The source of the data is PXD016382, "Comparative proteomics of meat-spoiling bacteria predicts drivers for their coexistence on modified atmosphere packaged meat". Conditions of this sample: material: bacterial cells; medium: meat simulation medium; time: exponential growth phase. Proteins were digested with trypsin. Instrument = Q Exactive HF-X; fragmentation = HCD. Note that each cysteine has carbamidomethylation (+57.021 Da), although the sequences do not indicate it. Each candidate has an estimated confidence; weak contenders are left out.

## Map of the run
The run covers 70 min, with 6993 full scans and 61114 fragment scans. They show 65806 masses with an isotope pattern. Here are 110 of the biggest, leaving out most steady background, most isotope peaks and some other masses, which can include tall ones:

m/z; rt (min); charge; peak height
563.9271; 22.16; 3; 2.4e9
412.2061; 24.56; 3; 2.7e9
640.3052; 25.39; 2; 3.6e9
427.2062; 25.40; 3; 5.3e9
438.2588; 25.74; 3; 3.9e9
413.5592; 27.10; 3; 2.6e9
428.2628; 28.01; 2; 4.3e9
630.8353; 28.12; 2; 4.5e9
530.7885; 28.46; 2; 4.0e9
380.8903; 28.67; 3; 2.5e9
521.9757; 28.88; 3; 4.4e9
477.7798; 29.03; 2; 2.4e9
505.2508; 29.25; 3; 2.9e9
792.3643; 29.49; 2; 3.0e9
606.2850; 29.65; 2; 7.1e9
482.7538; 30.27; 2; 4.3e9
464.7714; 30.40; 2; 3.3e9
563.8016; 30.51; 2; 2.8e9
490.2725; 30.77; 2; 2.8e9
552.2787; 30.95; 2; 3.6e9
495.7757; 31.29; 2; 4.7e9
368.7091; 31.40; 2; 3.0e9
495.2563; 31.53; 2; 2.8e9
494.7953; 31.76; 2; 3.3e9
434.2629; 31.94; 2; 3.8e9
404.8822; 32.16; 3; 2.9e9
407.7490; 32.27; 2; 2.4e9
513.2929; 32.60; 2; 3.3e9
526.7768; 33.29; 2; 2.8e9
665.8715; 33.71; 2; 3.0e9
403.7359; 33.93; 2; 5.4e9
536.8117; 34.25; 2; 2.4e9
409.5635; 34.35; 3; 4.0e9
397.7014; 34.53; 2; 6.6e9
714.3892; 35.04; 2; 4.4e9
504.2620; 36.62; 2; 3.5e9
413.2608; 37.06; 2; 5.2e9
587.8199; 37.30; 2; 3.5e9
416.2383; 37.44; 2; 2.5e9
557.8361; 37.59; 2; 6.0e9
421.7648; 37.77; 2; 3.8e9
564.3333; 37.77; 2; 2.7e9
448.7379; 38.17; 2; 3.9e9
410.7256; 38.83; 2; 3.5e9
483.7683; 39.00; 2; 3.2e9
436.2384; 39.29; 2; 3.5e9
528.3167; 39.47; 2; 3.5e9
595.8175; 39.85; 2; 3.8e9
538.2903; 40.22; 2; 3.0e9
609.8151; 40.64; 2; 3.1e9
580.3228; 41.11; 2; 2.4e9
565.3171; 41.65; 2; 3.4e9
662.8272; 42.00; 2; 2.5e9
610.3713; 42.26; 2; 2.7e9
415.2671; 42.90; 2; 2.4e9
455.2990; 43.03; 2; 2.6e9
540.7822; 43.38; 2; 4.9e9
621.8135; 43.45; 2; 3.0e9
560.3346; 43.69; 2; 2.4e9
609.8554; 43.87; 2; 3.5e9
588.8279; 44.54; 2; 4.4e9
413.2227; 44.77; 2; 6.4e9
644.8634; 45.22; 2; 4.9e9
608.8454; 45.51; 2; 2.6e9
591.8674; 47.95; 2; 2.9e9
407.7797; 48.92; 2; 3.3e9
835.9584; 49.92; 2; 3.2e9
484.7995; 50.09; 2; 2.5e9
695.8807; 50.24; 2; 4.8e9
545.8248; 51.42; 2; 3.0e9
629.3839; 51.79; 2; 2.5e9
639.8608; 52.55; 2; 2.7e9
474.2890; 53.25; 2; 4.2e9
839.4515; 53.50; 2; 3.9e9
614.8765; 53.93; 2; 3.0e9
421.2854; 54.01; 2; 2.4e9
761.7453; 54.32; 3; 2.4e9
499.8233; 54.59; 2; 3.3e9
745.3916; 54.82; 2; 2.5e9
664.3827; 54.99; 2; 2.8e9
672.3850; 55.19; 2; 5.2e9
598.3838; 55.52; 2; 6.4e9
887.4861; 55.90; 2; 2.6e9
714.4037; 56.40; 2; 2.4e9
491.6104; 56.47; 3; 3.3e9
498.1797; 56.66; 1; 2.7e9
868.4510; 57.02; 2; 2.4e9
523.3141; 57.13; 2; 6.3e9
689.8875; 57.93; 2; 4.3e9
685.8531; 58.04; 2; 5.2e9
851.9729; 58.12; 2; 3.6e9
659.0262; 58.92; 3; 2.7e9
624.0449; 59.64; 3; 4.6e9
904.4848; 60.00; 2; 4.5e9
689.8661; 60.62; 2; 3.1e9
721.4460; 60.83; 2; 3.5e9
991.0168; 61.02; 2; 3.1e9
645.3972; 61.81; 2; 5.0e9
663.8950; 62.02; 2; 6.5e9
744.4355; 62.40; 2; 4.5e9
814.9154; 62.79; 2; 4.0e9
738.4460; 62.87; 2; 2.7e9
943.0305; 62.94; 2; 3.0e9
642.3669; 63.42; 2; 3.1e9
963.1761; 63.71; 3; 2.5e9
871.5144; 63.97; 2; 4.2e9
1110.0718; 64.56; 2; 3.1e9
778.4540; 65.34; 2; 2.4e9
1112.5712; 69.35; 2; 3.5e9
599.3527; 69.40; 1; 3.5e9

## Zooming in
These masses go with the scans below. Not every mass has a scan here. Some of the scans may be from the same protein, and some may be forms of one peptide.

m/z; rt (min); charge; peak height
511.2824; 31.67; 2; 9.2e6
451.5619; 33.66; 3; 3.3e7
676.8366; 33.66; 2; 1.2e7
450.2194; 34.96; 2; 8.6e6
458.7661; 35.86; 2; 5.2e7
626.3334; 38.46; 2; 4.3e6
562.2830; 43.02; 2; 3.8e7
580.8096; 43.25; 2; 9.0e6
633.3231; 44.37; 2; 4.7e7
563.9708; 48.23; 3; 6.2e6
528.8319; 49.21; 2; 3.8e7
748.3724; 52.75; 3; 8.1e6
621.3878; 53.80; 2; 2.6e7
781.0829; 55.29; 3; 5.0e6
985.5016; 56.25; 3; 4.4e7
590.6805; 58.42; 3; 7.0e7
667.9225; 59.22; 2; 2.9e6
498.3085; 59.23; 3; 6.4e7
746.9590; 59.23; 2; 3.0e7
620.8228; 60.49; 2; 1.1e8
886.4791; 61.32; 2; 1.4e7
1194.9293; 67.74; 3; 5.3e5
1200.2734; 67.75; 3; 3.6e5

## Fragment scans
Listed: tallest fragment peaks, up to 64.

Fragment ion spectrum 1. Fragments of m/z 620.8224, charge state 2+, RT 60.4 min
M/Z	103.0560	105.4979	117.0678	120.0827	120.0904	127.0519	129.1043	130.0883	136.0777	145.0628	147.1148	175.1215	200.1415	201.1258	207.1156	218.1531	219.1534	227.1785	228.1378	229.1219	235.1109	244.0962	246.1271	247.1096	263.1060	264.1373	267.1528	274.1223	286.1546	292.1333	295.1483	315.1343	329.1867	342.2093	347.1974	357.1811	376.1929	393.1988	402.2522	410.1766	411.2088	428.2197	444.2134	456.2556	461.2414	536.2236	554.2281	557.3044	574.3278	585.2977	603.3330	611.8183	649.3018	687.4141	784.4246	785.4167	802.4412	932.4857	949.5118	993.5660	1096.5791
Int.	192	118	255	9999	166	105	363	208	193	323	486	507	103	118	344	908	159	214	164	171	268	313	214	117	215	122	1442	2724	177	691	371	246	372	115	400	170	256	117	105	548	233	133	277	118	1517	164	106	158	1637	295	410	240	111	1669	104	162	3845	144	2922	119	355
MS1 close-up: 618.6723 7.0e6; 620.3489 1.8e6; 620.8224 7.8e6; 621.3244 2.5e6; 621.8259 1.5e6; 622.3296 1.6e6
Potential peptides:
- GSFFDLLNEAK: 99%
Annotated peaks: 117.07 (a2) | 120.08 (immonium F) | 127.05 (b2-H2O) | 129.10 (y1-H2O) | 130.09 (y1-NH3) | 145.06 (b2) | 147.11 (y1) | 200.14 (y2-H2O) | 201.13 (y2-NH3) | 207.12 (internal-SF-CO) | 218.15 (y2) | 227.18 (internal-LL) | 228.14 (internal-LN) | 229.12 (internal-DL) | 235.11 (internal-SF) | 244.10 (internal-NE) | 263.11 (internal-FD) | 264.14 (a3) | 267.15 (internal-FF-CO) | 274.12 (b3-H2O) | 292.13 (b3) | 295.15 (internal-FF) | 315.13 (internal-NEA) | 329.19 (y3-H2O) | 342.21 (internal-DLL) | 347.20 (y3) | 357.18 (internal-LNE) | 376.19 (internal-FDL) | 410.18 (internal-FFD) | 428.22 (internal-LNEA) | 444.21 (y4-NH3) | 461.24 (y4) | 536.22 (b5-H2O) | 554.23 (b5) | 557.30 (y5-NH3) | 574.33 (y5) | 611.82 (p-H2O^2+) | 649.30 (b6-H2O) | 687.41 (y6) | 784.42 (y7-H2O) | 785.42 (y7-NH3) | 802.44 (y7) | 932.49 (y8-NH3) | 949.51 (y8) | 1096.58 (y9)

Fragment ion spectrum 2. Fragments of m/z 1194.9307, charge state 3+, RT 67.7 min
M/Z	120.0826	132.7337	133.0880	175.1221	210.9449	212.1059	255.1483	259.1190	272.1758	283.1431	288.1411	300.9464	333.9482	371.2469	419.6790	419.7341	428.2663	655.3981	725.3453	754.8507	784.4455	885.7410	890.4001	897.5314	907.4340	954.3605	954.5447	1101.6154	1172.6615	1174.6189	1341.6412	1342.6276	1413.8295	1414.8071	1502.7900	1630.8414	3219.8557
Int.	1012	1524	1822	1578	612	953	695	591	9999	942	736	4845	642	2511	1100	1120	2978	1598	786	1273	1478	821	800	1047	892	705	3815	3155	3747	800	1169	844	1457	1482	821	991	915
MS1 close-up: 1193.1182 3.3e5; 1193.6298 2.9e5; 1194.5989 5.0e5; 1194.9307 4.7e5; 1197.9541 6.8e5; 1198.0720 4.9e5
Potential peptides:
- MVGMVFQNPDNQFVGSTVQDDVAFGLENIGVPR selected as M+2: 85%
Annotated peaks: 120.08 (immonium F) | 175.12 (y1) | 212.11 (internal-NP) | 255.15 (y2-NH3) | 272.18 (y2) | 288.14 (b3) | 371.25 (y3) | 428.27 (y4) | 655.40 (y6) | 784.45 (y7) | 890.40 (b8-NH3) | 897.53 (y8) | 907.43 (b8) | 954.54 (y9) | 1101.62 (y10) | 1172.66 (y11) | 1174.62 (y22^2+)

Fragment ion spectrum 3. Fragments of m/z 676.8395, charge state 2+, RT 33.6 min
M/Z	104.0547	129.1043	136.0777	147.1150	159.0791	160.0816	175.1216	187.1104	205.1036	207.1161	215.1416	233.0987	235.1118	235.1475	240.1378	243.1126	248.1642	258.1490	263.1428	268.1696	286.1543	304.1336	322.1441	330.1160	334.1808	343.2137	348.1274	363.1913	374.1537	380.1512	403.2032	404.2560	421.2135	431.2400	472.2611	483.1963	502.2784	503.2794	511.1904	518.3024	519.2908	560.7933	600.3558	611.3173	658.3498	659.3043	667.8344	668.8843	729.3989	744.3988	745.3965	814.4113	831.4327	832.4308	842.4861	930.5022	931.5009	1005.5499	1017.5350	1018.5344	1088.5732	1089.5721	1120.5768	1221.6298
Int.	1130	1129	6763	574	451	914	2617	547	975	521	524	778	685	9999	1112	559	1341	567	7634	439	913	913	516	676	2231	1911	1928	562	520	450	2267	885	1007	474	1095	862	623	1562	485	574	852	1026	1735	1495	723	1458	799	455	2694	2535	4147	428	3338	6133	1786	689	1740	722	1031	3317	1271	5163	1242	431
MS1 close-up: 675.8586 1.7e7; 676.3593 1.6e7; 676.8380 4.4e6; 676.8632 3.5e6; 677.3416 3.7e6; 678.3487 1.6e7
Potential peptides:
- MTDYLEKEPAR: 99%
Annotated peaks: 104.05 (immonium M) | 136.08 (immonium Y) | 175.12 (y1) | 205.10 (a2) | 233.10 (b2) | 330.12 (b3-H2O) | 343.21 (y3) | 348.13 (b3) | 380.15 (internal-TDY) | 472.26 (y4) | 483.20 (a4) | 503.28 (y8^2+) | 511.19 (b4) | 560.79 (y9^2+) | 600.36 (y5) | 611.32 (y10^2+) | 667.83 (p-H2O^2+) | 729.40 (y6) | 842.49 (y7) | 1005.55 (y8) | 1120.58 (y9) | 1221.63 (y10)

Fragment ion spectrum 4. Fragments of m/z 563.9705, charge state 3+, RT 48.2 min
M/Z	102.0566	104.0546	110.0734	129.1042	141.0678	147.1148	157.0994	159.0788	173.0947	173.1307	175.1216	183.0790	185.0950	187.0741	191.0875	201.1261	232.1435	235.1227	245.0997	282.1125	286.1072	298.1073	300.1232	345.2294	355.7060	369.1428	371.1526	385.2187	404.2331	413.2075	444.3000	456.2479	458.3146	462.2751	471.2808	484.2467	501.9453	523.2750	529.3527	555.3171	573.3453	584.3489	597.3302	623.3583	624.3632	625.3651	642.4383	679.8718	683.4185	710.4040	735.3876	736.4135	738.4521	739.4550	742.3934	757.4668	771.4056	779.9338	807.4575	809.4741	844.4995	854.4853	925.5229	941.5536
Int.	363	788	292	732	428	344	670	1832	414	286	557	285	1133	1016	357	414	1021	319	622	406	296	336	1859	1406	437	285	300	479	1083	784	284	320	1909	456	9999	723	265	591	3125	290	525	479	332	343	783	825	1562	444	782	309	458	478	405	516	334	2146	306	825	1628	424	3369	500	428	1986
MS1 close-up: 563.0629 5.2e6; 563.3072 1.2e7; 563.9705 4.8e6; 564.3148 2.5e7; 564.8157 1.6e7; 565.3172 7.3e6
Potential peptides:
- MSLNDEEKVDLVGLK: 90%
Annotated peaks: 102.06 (immonium E) | 104.05 (immonium M) | 147.11 (y1) | 191.09 (a2) | 679.87 (y12^2+) | 736.41 (y13^2+) | 771.41 (y14-NH3^2+) | 779.93 (y14^2+)

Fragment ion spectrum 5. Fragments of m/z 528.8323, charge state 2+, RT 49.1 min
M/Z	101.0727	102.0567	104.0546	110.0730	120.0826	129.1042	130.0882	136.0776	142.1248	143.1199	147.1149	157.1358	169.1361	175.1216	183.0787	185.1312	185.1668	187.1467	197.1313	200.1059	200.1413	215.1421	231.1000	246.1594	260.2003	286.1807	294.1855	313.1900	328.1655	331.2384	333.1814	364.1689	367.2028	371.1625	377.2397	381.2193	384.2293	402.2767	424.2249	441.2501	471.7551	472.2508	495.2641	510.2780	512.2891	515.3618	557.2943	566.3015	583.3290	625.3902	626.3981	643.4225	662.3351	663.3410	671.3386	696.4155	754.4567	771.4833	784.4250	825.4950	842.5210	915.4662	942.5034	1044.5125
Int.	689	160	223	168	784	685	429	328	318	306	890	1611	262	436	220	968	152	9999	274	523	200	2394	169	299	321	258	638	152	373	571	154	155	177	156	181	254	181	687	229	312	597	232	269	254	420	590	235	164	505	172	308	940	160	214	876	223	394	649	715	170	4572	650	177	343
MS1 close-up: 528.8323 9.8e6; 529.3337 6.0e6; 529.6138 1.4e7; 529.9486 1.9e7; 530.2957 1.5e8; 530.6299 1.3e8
Potential peptides:
- TIAQQLAALK: 99%
Annotated peaks: 101.07 (immonium Q) | 129.10 (y1-H2O) | 130.09 (y1-NH3) | 147.11 (y1) | 157.14 (internal-IA-CO) | 185.13 (internal-IA) | 187.15 (a2) | 197.13 (b2-H2O) | 200.11 (internal-AQ) | 215.14 (b2) | 260.20 (y2) | 286.18 (b3) | 313.19 (internal-IAQ) | 328.17 (internal-AQQ) | 331.24 (y3) | 384.23 (internal-QLAA) | 402.28 (y4) | 441.25 (internal-IAQQ) | 515.36 (y5) | 626.40 (y6-NH3) | 643.42 (y6) | 754.46 (y7-NH3) | 771.48 (y7) | 825.50 (y8-NH3) | 842.52 (y8)

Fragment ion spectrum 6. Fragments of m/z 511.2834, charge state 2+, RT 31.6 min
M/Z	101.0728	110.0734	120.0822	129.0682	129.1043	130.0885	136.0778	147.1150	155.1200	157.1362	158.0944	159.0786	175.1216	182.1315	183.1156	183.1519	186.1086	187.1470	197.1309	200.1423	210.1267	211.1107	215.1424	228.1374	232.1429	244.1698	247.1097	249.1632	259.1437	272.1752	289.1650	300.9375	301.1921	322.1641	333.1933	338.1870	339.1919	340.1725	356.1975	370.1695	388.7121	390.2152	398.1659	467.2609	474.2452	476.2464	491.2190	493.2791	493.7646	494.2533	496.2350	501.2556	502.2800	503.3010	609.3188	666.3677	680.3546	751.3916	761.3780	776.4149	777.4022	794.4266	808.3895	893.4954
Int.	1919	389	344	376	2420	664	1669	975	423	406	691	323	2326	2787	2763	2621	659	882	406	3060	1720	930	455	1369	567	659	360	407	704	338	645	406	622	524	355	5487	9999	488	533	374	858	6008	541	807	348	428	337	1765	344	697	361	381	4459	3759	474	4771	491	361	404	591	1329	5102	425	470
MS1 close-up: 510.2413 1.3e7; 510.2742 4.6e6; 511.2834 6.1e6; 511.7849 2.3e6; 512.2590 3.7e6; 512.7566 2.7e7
Potential peptides:
- AGGAYIVGTGR: 80%
- AGGAYVIGTGR: 15%
The peaks leave doubt about the order of one residue pair.
Annotated peaks for the first candidate: 101.07 (a2) | 129.07 (b2) | 136.08 (immonium Y) | 158.09 (a3) | 175.12 (y1) | 232.14 (y2) | 333.19 (y3) | 390.22 (y4) | 502.28 (p-H2O^2+) | 893.50 (y9)
Another precursor seems to contribute: GTNAALM[+15.9949]MAK [z=2] - 147.12 (y1) | 159.08 (b2) | 496.24 (y4) | 609.32 (y5) | 680.35 (y6) | 751.39 (y7)

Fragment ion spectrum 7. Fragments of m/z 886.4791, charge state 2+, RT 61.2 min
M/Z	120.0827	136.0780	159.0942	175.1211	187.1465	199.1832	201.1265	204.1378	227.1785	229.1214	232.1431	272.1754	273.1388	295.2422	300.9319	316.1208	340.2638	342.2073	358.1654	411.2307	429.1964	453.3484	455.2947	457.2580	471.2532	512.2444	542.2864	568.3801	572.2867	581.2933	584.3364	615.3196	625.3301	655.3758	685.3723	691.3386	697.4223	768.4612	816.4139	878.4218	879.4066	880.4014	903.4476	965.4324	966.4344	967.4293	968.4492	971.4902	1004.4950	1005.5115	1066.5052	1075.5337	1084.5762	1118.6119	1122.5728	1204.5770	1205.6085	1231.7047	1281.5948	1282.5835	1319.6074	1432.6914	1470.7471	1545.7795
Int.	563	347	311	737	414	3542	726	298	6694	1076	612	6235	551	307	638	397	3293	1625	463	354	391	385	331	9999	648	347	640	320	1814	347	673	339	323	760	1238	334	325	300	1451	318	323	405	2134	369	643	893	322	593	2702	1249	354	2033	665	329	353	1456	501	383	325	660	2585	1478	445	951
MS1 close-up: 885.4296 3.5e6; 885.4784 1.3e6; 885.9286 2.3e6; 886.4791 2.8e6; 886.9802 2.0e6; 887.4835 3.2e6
Potential peptides:
- IIILDEATSMLDPQGR: 99%
Annotated peaks: 175.12 (y1) | 199.18 (a2) | 201.13 (internal-LD-CO) | 227.18 (b2) | 229.12 (internal-LD) | 232.14 (y2) | 316.12 (internal-DEA) | 340.26 (b3) | 342.21 (internal-ILD) | 358.17 (internal-LDE) | 453.35 (b4) | 455.29 (internal-IILD) | 457.26 (y4) | 471.25 (internal-ILDE) | 568.38 (b5) | 572.29 (y5) | 685.37 (y6) | 697.42 (b6) | 768.46 (b7) | 816.41 (y7) | 903.45 (y8) | 1004.50 (y9) | 1075.53 (y10) | 1204.58 (y11) | 1319.61 (y12) | 1432.69 (y13) | 1545.78 (y14)

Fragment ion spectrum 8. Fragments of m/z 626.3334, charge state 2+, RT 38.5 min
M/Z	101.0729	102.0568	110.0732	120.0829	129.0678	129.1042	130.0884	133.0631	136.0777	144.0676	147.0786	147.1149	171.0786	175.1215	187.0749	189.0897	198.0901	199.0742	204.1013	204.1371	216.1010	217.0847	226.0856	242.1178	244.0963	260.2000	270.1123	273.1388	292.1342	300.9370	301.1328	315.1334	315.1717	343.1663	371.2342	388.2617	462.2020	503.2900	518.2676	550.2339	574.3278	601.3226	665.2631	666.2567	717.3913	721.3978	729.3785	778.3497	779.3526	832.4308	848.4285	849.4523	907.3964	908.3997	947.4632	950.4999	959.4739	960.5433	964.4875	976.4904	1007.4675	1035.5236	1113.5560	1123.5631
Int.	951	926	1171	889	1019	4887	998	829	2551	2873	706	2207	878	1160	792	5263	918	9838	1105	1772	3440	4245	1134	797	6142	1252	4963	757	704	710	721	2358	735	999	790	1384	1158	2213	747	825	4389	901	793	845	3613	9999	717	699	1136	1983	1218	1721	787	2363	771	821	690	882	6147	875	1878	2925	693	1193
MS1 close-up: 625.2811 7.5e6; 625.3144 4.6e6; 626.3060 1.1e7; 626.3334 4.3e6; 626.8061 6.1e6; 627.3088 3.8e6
Potential peptides:
- KFQMPSSIEGK: 90%
Annotated peaks: 101.07 (immonium Q) | 102.06 (immonium E) | 120.08 (immonium F) | 129.10 (y1-H2O) | 130.09 (y1-NH3) | 147.11 (y1) | 204.14 (y2) | 315.17 (y3-H2O) | 717.39 (y7) | 848.43 (y8) | 976.49 (y9) | 1123.56 (y10)
Another precursor seems to contribute: NEVEIDMEDR [z=2] - 175.12 (y1) | 244.10 (b2) | 343.17 (b3) | 550.23 (y4) | 665.26 (y5) | 778.35 (y6) | 907.40 (y7)

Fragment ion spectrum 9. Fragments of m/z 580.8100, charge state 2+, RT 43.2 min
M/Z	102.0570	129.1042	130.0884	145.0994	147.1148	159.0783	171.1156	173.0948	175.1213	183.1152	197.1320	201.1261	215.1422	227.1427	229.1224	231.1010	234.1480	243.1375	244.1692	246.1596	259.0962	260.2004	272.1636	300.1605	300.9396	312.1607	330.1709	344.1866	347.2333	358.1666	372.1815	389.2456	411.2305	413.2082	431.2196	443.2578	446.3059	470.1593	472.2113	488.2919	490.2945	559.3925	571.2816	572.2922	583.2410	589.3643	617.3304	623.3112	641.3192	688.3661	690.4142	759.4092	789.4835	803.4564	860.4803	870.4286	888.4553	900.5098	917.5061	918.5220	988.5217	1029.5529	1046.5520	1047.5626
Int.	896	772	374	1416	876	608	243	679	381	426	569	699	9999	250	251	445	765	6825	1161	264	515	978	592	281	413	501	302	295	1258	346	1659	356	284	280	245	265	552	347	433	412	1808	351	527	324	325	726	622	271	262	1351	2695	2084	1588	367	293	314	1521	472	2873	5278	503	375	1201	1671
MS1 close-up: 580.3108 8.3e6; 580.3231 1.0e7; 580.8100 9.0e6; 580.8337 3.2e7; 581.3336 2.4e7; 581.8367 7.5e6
Potential peptides:
- TGLEAAEELAR selected as M+1: 90%
Annotated peaks: 102.06 (immonium E) | 159.08 (b2) | 175.12 (y1) | 244.17 (a3) | 246.16 (y2) | 272.16 (b3) | 488.29 (y4) | 617.33 (y5) | 688.37 (y6) | 759.41 (y7) | 888.46 (y8)

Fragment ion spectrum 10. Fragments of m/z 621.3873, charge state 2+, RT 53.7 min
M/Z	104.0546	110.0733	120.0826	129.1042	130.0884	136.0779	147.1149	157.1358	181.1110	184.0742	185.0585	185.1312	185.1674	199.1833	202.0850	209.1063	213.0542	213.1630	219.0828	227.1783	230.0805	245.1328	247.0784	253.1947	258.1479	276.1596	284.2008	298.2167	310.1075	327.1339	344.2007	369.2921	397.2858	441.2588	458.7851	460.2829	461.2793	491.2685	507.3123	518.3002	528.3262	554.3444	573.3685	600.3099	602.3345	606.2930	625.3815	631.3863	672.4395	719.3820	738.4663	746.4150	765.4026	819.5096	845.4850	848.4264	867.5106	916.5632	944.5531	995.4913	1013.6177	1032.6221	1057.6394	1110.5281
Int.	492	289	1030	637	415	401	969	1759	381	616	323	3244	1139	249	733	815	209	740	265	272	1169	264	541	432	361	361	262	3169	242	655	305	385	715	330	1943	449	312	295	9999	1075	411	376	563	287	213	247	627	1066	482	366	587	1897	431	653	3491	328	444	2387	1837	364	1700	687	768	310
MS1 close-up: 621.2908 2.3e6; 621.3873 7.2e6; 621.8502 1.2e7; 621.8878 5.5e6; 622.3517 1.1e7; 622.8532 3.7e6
Potential peptides:
- ALLVVDIGGSAVK: 99%
Annotated peaks: 129.10 (y1-H2O) | 130.09 (y1-NH3) | 147.11 (y1) | 157.14 (a2) | 184.07 (internal-GGS-H2O) | 185.13 (b2) | 202.09 (internal-GGS) | 258.15 (internal-SAV) | 298.22 (b3) | 369.29 (a4) | 397.29 (b4) | 461.28 (y5) | 518.30 (y6) | 631.39 (y7) | 746.42 (y8) | 845.49 (y9) | 944.55 (y10) | 1057.64 (y11)
Another precursor seems to contribute: MDFEIDTGWK [z=2] - 247.08 (b2) | 491.27 (y4) | 606.29 (y5) | 719.38 (y6) | 848.43 (y7) | 995.49 (y8) | 1110.53 (y9)

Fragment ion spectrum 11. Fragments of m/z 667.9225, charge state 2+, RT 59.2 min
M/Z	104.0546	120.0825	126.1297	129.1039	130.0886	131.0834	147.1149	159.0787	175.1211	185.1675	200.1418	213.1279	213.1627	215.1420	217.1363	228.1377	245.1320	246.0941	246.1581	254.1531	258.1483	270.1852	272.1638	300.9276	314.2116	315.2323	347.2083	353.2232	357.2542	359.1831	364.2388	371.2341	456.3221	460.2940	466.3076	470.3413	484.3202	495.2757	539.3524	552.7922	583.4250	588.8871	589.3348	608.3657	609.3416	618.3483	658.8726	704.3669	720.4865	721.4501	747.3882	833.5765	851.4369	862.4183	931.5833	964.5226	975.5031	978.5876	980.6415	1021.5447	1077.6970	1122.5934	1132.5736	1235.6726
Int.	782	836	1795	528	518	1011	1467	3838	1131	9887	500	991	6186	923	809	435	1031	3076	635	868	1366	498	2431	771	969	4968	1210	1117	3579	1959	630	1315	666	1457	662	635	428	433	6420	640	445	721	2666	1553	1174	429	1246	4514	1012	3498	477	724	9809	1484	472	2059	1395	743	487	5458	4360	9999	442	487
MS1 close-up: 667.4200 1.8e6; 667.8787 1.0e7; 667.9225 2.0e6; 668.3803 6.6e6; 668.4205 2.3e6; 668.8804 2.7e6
Potential peptides:
- SAVPFLHLIPIK: 99%
Annotated peaks: 120.08 (immonium F) | 129.10 (y1-H2O) | 130.09 (y1-NH3) | 131.08 (a2) | 147.11 (y1) | 159.08 (b2) | 258.15 (b3) | 357.25 (y3) | 364.24 (internal-LHL) | 470.34 (y4) | 495.28 (internal-PFLH) | 539.35 (y9^2+) | 583.43 (y5) | 588.89 (y10^2+) | 608.37 (internal-PFLHL) | 720.49 (y6) | 721.45 (internal-PFLHLI) | 833.58 (y7) | 978.59 (b9) | 980.64 (y8) | 1077.70 (y9)

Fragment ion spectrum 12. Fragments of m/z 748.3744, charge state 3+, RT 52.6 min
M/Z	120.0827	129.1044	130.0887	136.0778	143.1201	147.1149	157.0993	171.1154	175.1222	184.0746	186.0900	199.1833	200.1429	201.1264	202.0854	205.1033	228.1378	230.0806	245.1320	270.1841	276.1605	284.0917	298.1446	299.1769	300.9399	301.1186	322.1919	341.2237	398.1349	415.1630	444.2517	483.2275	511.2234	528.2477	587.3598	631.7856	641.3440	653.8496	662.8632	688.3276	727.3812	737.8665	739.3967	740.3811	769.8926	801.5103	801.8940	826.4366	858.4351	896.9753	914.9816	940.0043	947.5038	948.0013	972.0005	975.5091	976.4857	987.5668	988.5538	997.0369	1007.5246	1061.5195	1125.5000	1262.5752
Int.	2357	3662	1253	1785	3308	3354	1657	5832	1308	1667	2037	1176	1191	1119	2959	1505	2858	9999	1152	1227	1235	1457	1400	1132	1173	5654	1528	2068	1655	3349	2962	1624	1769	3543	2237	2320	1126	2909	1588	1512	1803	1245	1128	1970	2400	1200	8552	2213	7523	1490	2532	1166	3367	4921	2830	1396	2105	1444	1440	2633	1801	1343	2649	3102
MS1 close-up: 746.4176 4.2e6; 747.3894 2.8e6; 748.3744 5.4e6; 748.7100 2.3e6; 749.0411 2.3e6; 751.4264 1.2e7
Potential peptides:
- NDANLLGAVIHYQEM[+15.9949]NPAEK: 99%
Annotated peaks: 129.10 (y1-H2O) | 130.09 (y1-NH3) | 136.08 (immonium Y) | 143.12 (internal-LG-CO) | 147.11 (y1) | 171.12 (internal-LG) | 186.09 (internal-AN) | 200.14 (internal-NL-CO) | 202.09 (a2) | 228.14 (internal-NL) | 230.08 (b2) | 276.16 (y2) | 284.09 (b3-NH3) | 298.14 (internal-PAE) | 299.18 (internal-ANL) | 301.12 (b3) | 341.22 (internal-NLL) | 398.13 (b4-NH3) | 415.16 (b4) | 444.25 (y4) | 511.22 (b5-NH3) | 528.25 (b5) | 631.79 (y10^2+) | 641.34 (b12^2+) | 688.33 (y11^2+) | 737.87 (y12^2+) | 769.89 (b14^2+) | 801.89 (y14^2+) | 826.44 (y15-CH4SO^2+) | 858.44 (y15^2+) | 914.98 (y16^2+) | 940.00 (y17-CH4SO^2+) | 972.00 (y17^2+) | 1007.52 (y18^2+) | 1125.50 (y9) | 1262.58 (y10)

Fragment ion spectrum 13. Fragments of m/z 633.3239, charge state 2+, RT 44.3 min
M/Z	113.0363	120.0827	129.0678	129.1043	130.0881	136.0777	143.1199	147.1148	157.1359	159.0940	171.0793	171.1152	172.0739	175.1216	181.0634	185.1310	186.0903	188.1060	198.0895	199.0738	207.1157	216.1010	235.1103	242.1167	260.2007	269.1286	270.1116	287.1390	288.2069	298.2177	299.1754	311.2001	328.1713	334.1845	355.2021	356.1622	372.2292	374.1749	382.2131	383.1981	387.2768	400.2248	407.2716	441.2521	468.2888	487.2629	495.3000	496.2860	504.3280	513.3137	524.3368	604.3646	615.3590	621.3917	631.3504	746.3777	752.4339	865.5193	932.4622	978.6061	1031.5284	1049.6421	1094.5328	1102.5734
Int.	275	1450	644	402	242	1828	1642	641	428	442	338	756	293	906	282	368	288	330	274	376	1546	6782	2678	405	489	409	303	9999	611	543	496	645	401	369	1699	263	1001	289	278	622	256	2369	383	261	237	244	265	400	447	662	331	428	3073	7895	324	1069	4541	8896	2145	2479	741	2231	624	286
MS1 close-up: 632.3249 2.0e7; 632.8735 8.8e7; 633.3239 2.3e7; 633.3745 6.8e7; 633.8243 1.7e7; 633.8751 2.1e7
Potential peptides:
- YAVWDQNELK: 99%
Annotated peaks: 129.10 (y1-H2O) | 130.09 (y1-NH3) | 136.08 (immonium Y) | 147.11 (y1) | 159.09 (immonium W) | 207.12 (a2) | 235.11 (b2) | 260.20 (y2) | 334.18 (b3) | 631.35 (y5) | 746.38 (y6) | 932.46 (y7) | 1031.53 (y8) | 1102.57 (y9)
Another precursor seems to contribute: TNAILMPHVIR [z=2] - 175.12 (y1) | 216.10 (b2) | 287.14 (b3) | 288.21 (y2) | 387.28 (y3) | 400.22 (b4) | 513.31 (b5) | 524.34 (y4) | 621.39 (y5) | 752.43 (y6) | 865.52 (y7) | 978.61 (y8) | 1049.64 (y9)

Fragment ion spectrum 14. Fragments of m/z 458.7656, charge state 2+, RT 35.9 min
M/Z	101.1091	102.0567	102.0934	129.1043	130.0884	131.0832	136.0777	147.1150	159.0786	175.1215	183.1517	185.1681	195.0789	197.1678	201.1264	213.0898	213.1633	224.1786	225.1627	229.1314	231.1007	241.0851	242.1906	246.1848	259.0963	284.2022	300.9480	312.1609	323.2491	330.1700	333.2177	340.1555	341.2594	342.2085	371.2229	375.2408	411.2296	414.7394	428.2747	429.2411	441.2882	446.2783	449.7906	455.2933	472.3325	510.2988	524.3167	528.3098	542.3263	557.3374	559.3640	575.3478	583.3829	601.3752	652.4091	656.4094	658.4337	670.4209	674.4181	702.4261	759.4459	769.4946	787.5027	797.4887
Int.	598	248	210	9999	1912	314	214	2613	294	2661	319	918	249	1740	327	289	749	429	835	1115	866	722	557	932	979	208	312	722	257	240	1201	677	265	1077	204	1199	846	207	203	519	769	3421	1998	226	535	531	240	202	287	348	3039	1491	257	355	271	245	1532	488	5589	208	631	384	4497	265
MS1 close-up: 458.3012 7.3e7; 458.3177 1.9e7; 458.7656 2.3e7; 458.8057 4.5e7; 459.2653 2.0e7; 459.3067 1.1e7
Potential peptides:
- EEVLATVR: 99%
Annotated peaks: 102.06 (a1) | 175.12 (y1) | 231.10 (a2) | 241.09 (b2-H2O) | 259.10 (b2) | 284.20 (internal-VLA) | 330.17 (a3) | 340.16 (b3-H2O) | 342.21 (internal-EVL) | 375.24 (y3) | 446.28 (y4) | 559.36 (y5) | 658.43 (y6)
Another precursor seems to contribute: KLVELSVK [z=2] - 147.12 (y1) | 242.19 (b2) | 246.18 (y2) | 333.22 (y3) | 341.26 (b3) | 575.35 (y5) | 670.42 (b6) | 674.42 (y6) | 769.49 (b7) | 787.50 (y7)

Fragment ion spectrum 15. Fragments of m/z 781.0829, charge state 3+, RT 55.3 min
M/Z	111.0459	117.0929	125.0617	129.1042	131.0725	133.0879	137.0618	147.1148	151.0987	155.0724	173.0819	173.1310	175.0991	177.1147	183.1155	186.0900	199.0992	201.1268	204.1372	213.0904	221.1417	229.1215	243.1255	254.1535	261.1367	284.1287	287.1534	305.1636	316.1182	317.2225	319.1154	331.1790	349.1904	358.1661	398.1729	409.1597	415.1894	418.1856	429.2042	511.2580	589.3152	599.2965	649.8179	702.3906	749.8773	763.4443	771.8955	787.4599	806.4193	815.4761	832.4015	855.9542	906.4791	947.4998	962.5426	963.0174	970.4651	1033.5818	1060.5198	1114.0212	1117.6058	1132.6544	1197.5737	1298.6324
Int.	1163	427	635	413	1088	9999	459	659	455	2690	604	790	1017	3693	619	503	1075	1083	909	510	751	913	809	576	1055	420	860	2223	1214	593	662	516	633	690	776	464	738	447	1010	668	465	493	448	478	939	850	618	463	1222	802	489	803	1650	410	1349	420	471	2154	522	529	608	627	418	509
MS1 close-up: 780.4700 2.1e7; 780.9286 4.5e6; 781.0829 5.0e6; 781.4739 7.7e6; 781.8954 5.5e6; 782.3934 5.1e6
Potential peptides:
- ETANLTVISITHDINEAASANR selected as M+1: 90%
Annotated peaks: 213.09 (b2-H2O) | 284.13 (b3-H2O) | 398.17 (b4-H2O) | 511.26 (b5-H2O) | 589.32 (y6) | 599.30 (y11^2+) | 649.82 (y12^2+) | 749.88 (y14^2+) | 806.42 (y15^2+) | 832.40 (y8) | 855.95 (y16^2+) | 906.48 (y17^2+) | 947.50 (b18^2+) | 963.02 (y18^2+) | 1060.52 (y10) | 1197.57 (y11) | 1298.63 (y12)

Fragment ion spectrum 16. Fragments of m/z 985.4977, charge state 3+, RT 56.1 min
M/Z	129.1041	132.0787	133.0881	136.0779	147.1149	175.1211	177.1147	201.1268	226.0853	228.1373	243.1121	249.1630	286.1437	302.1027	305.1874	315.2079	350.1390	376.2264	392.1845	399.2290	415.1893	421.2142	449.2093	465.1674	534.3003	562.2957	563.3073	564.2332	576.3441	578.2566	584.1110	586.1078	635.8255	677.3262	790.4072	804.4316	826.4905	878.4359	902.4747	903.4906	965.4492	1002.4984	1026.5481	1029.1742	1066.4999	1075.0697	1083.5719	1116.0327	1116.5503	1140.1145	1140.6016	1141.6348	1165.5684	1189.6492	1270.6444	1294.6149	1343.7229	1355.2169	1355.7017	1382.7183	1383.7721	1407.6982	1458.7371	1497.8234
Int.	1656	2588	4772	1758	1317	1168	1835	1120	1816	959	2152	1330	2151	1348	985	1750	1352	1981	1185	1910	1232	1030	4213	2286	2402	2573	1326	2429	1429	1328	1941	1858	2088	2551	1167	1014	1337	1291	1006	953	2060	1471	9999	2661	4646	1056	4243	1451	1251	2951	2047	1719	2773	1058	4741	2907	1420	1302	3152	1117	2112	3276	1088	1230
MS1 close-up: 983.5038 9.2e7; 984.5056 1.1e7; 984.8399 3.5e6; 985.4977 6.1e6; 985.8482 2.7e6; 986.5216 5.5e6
Potential peptides:
- DKLADTYSFDGVAISTPGDVDEEAGLIR: 60%
Annotated peaks: 136.08 (immonium Y) | 175.12 (y1) | 635.83 (y12^2+) | 902.47 (y8) | 1270.64 (y12) | 1294.61 (b12-H2O) | 1458.74 (y14)

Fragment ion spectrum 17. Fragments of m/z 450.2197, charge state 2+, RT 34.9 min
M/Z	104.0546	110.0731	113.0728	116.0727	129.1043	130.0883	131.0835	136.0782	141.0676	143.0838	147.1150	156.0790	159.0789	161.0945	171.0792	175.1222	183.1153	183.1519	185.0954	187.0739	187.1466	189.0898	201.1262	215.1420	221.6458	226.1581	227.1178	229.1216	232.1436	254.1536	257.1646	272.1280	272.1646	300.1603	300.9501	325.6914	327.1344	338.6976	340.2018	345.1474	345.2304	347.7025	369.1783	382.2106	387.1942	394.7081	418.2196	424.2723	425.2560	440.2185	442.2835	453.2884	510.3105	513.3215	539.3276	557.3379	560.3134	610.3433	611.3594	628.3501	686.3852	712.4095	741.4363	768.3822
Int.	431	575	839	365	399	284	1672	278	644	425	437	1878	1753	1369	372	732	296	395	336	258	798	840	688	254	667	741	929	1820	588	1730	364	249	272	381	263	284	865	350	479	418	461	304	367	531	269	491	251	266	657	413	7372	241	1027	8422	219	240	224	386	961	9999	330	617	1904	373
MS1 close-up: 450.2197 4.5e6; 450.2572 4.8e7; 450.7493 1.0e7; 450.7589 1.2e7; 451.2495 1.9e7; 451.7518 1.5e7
Potential peptides:
- MTDYLEK: 85%
Annotated peaks: 104.05 (immonium M) | 130.09 (y1-NH3) | 136.08 (immonium Y) | 147.12 (y1) | 768.38 (y6)

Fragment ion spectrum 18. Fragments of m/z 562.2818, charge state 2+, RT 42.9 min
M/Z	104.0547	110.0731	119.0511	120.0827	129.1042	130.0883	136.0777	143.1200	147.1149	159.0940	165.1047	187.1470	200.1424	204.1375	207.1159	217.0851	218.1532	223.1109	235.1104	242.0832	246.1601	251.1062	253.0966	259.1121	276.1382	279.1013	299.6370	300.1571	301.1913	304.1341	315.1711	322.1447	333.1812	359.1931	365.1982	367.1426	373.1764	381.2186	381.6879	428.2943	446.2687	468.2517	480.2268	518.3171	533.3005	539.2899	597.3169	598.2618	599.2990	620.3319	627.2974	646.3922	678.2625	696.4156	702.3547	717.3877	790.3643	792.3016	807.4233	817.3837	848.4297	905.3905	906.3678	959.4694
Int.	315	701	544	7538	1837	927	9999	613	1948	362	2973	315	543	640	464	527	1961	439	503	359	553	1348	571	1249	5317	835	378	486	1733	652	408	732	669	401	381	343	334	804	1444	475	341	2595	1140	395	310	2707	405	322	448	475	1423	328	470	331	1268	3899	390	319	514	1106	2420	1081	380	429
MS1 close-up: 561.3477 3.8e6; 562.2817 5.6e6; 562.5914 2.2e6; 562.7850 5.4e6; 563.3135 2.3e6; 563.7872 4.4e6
Against scan 8, this peptide measures about 128.10 Da lighter. The peaks in common include scan 8's y1, y2, y7 and y8.
Potential peptides:
- FQMPSSIEGK: 90%
Annotated peaks: 104.05 (immonium M) | 120.08 (immonium F) | 129.10 (y1-H2O) | 130.09 (y1-NH3) | 147.11 (y1) | 204.14 (y2) | 259.11 (b2-NH3) | 276.14 (b2) | 300.16 (internal-IEG) | 315.17 (y3-H2O) | 333.18 (y3) | 446.27 (y4) | 533.30 (y5) | 620.33 (y6) | 717.39 (y7) | 848.43 (y8) | 959.47 (y9-NH3)

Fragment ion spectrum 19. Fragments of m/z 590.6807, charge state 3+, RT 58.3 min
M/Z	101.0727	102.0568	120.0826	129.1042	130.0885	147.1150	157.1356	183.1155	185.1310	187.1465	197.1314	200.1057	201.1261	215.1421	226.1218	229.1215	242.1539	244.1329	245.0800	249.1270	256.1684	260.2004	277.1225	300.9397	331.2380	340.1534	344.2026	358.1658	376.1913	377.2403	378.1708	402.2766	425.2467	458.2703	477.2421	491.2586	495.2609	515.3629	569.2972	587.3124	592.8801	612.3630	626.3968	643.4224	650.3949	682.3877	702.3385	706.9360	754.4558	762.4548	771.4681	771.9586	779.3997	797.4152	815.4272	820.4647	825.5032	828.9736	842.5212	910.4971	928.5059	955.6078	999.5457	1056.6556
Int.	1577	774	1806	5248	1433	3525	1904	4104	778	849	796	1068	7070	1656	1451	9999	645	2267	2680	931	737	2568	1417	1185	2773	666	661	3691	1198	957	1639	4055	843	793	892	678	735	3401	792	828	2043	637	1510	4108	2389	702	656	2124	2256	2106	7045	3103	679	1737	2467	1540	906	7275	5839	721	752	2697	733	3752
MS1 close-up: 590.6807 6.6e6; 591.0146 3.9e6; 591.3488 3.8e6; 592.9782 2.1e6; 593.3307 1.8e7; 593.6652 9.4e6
Against scan 5, the neutral mass is about 713.37 Da heavier. Recurring here: that scan's y1, y2, y3, y4, y5, y6 and y8. Moved by the same mass: that scan's b2 to 928.51 (b8 here), b3 to 999.55 (b9 here).
Potential peptides:
- LDELDKTIAQQLAALK: 99%
Annotated peaks: 101.07 (immonium Q) | 102.06 (immonium E) | 129.10 (y1-H2O) | 130.09 (y1-NH3) | 147.12 (y1) | 157.14 (internal-IA-CO) | 185.13 (internal-IA) | 187.15 (internal-TI-CO) | 197.13 (internal-TI-H2O) | 200.11 (internal-AQ) | 201.13 (a2) | 215.14 (internal-TI) | 229.12 (b2) | 242.15 (internal-QL) | 244.13 (internal-DK) | 245.08 (internal-DE) | 256.17 (internal-LAA) | 260.20 (y2) | 331.24 (y3) | 340.15 (b3-H2O) | 358.17 (b3) | 402.28 (y4) | 458.27 (internal-LDKT) | 515.36 (y5) | 592.88 (y11^2+) | 626.40 (y6-NH3) | 643.42 (y6) | 650.39 (y12^2+) | 706.94 (y13^2+) | 754.46 (y7-NH3) | 762.45 (y14-H2O^2+) | 797.42 (b7-H2O) | 815.43 (b7) | 820.46 (y15-NH3^2+) | 828.97 (y15^2+) | 842.52 (y8) | 910.50 (b8-H2O) | 928.51 (b8) | 955.61 (y9) | 999.55 (b9) | 1056.66 (y10)

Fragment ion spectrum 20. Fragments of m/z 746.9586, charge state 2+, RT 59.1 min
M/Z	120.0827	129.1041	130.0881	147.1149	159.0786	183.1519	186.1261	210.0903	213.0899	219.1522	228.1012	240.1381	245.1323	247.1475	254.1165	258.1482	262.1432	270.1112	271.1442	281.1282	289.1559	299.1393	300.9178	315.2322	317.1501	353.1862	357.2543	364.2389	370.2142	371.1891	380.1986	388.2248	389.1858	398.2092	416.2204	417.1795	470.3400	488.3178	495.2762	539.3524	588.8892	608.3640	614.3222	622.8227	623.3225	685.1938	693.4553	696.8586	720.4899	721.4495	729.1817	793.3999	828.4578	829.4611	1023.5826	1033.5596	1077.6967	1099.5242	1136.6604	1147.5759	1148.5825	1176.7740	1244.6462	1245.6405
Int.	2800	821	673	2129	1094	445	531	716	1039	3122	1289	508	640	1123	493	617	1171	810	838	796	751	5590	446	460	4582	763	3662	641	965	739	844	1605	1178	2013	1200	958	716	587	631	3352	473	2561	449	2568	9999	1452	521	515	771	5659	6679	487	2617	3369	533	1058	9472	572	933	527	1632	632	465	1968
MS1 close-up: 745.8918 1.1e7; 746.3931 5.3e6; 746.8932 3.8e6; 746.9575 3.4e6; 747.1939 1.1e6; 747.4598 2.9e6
Against scan 11, this peptide measures about 158.07 Da heavier. The two peak together, so the shorter may have broken off the longer in the ion source. Shared peaks include that scan's y1, y3, y4, y6, y9, y9^2+ and y10^2+. Moved by the same mass: that scan's b2 to 317.15 (b4 here), b3 to 416.22 (b5 here), b9 to 1136.66 (b11 here).
Potential peptides:
- GTSAVPFLHLIPIK: 99%
Annotated peaks: 120.08 (immonium F) | 129.10 (y1-H2O) | 130.09 (y1-NH3) | 147.11 (y1) | 159.08 (b2) | 228.10 (b3-H2O) | 240.14 (internal-SAV-H2O) | 258.15 (internal-SAV) | 289.16 (a4) | 299.14 (b4-H2O) | 317.15 (b4) | 357.25 (y3) | 364.24 (internal-LHL) | 388.22 (a5) | 398.21 (b5-H2O) | 416.22 (b5) | 470.34 (y4) | 495.28 (internal-PFLH) | 539.35 (y9^2+) | 588.89 (y10^2+) | 608.36 (internal-PFLHL) | 720.49 (y6) | 721.45 (internal-PFLHLI) | 1023.58 (b10) | 1077.70 (y9) | 1136.66 (b11) | 1176.77 (y10)

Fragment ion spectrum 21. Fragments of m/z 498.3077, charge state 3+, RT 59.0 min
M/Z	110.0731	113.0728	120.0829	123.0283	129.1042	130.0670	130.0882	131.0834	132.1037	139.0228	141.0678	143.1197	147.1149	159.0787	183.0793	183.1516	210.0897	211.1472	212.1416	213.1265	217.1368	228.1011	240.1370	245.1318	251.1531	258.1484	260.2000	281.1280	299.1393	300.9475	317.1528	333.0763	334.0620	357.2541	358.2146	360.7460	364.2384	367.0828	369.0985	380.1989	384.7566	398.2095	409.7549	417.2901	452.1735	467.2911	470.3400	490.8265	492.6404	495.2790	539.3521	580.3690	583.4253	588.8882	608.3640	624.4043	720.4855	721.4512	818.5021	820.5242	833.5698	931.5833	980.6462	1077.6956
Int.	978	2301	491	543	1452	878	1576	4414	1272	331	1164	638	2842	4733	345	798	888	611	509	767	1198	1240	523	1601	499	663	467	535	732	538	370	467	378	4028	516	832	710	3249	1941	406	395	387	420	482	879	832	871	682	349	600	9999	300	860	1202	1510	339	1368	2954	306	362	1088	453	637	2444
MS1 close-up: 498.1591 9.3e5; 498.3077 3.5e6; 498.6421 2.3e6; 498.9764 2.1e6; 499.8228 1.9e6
The same neutral mass as scan 20, at another charge and at about the same time. The peaks in common include scan 20's b4, y1, y3, y4, y6, y9, y9^2+ and y10^2+.
Potential peptides:
- GTSAVPFLHLIPIK: 99%
Annotated peaks: 110.07 (immonium H) | 120.08 (immonium F) | 129.10 (y1-H2O) | 130.09 (y1-NH3) | 131.08 (a2) | 141.07 (b2-H2O) | 147.11 (y1) | 159.08 (b2) | 183.15 (internal-IP-CO) | 211.15 (internal-IP) | 217.14 (internal-PF-CO) | 228.10 (b3-H2O) | 240.14 (internal-SAV-H2O) | 245.13 (internal-PF) | 251.15 (internal-LH) | 258.15 (internal-SAV) | 260.20 (y2) | 299.14 (b4-H2O) | 317.15 (b4) | 357.25 (y3) | 358.21 (internal-PFL) | 360.75 (y6^2+) | 364.24 (internal-LHL) | 398.21 (b5-H2O) | 417.29 (y7^2+) | 470.34 (y4) | 490.83 (y8^2+) | 495.28 (internal-PFLH) | 539.35 (y9^2+) | 580.37 (y10-NH3^2+) | 583.43 (y5) | 588.89 (y10^2+) | 608.36 (internal-PFLHL) | 624.40 (y11^2+) | 720.49 (y6) | 721.45 (internal-PFLHLI) | 833.57 (y7) | 980.65 (y8) | 1077.70 (y9)

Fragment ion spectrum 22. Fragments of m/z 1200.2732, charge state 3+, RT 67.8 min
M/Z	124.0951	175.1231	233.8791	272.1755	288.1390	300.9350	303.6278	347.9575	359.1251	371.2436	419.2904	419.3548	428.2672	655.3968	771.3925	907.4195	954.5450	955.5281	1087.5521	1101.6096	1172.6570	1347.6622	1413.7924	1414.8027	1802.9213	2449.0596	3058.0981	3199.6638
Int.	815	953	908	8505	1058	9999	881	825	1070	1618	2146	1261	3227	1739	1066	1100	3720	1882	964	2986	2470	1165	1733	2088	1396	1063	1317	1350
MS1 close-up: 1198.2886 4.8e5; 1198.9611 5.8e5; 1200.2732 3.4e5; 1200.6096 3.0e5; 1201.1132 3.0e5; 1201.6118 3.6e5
Potential peptides:
- MVGM[+15.9949]VFQNPDNQFVGSTVQDDVAFGLENIGVPR selected as M+2: 60%
- MVGMVFQNP[+15.9949]DNQFVGSTVQDDVAFGLENIGVPR selected as M+2: 10%
- M[+15.9949]VGMVFQNPDNQFVGSTVQDDVAFGLENIGVPR selected as M+2: 10%
The doubt is over which residue is modified.
Annotated peaks for the first candidate: 175.12 (y1) | 272.18 (y2) | 288.14 (b3) | 359.13 (internal-QDD) | 371.24 (y3) | 428.27 (y4) | 655.40 (y6) | 954.55 (y9) | 1101.61 (y10) | 1172.66 (y11)

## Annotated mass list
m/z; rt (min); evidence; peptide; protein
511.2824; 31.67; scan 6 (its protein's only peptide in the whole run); AGGAYIVGTGR (uncertain); NADP-dependent malic enzyme (A0AAW9K4X3), if the peptide is right (rests on one peptide)
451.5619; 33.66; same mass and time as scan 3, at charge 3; MTDYLEKEPAR; Energy-coupling factor ABC transporter ATP-binding protein (A0A4R9CL19)
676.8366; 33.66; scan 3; MTDYLEKEPAR; Energy-coupling factor ABC transporter ATP-binding protein (A0A4R9CL19)
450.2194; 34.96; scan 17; MTDYLEK; Energy-coupling factor ABC transporter ATP-binding protein (A0A4R9CL19)
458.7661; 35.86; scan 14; EEVLATVR; Energy-coupling factor ABC transporter ATP-binding protein (A0A4R9CL19)
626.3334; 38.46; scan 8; KFQMPSSIEGK; ROK family protein (A0AAW8RBZ9)
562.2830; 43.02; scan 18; FQMPSSIEGK; ROK family protein (A0AAW8RBZ9)
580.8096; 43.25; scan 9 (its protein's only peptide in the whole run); TGLEAAEELAR selected as M+1; PTS transporter subunit EIIC (A0AAW8RB81) (rests on one peptide)
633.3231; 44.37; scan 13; YAVWDQNELK; ROK family protein (A0AAW8RBZ9)
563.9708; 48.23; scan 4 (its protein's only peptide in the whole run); MSLNDEEKVDLVGLK; PTS transporter subunit EIIC (A0AAW8RB81) (rests on one peptide)
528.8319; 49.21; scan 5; TIAQQLAALK; ROK family protein (A0AAW8RBZ9)
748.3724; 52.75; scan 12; NDANLLGAVIHYQEM[+15.9949]NPAEK; ROK family protein (A0AAW8RBZ9)
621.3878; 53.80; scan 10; ALLVVDIGGSAVK; ROK family protein (A0AAW8RBZ9)
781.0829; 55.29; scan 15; ETANLTVISITHDINEAASANR selected as M+1; Energy-coupling factor ABC transporter ATP-binding protein (A0A4R9CL19)
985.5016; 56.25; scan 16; DKLADTYSFDGVAISTPGDVDEEAGLIR (uncertain); -
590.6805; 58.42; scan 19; LDELDKTIAQQLAALK; ROK family protein (A0AAW8RBZ9)
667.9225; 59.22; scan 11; SAVPFLHLIPIK; ROK family protein (A0AAW8RBZ9)
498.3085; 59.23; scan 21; GTSAVPFLHLIPIK; ROK family protein (A0AAW8RBZ9)
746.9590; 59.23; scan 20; GTSAVPFLHLIPIK; ROK family protein (A0AAW8RBZ9)
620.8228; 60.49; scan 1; GSFFDLLNEAK; ROK family protein (A0AAW8RBZ9)
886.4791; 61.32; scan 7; IIILDEATSMLDPQGR; Energy-coupling factor ABC transporter ATP-binding protein (A0A4R9CL19)
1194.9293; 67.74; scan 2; MVGMVFQNPDNQFVGSTVQDDVAFGLENIGVPR selected as M+2; Energy-coupling factor ABC transporter ATP-binding protein (A0A4R9CL19)
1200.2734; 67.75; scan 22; MVGM[+15.9949]VFQNPDNQFVGSTVQDDVAFGLENIGVPR selected as M+2 (uncertain); Energy-coupling factor ABC transporter ATP-binding protein (A0A4R9CL19), if the peptide is right

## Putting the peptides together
- Scans 1, 5, 8, 10, 11, 12, 13, 18, 19, 20 and 21: 10 peptides of ROK family protein (MX635_13010, A0AAW8RBZ9). These scans cover residues 2-24, 36-46, 75-88, 151-166, 183-193 and 292-311 of its 311 residues.
- Scans 2, 3, 7, 14, 15 and 17: 6 peptides of Energy-coupling factor ABC transporter ATP-binding protein (CKN69_03785, A0A4R9CL19). These scans cover residues 82-114, 130-140, 161-184 and 188-209 of its 279 residues. Scan 22 may belong here too.
- Scans 4 and 9: 2 peptides of PTS transporter subunit EIIC (MX635_10020, A0AAW8RB81). These scans cover residues 35-49 and 105-115 of its 486 residues.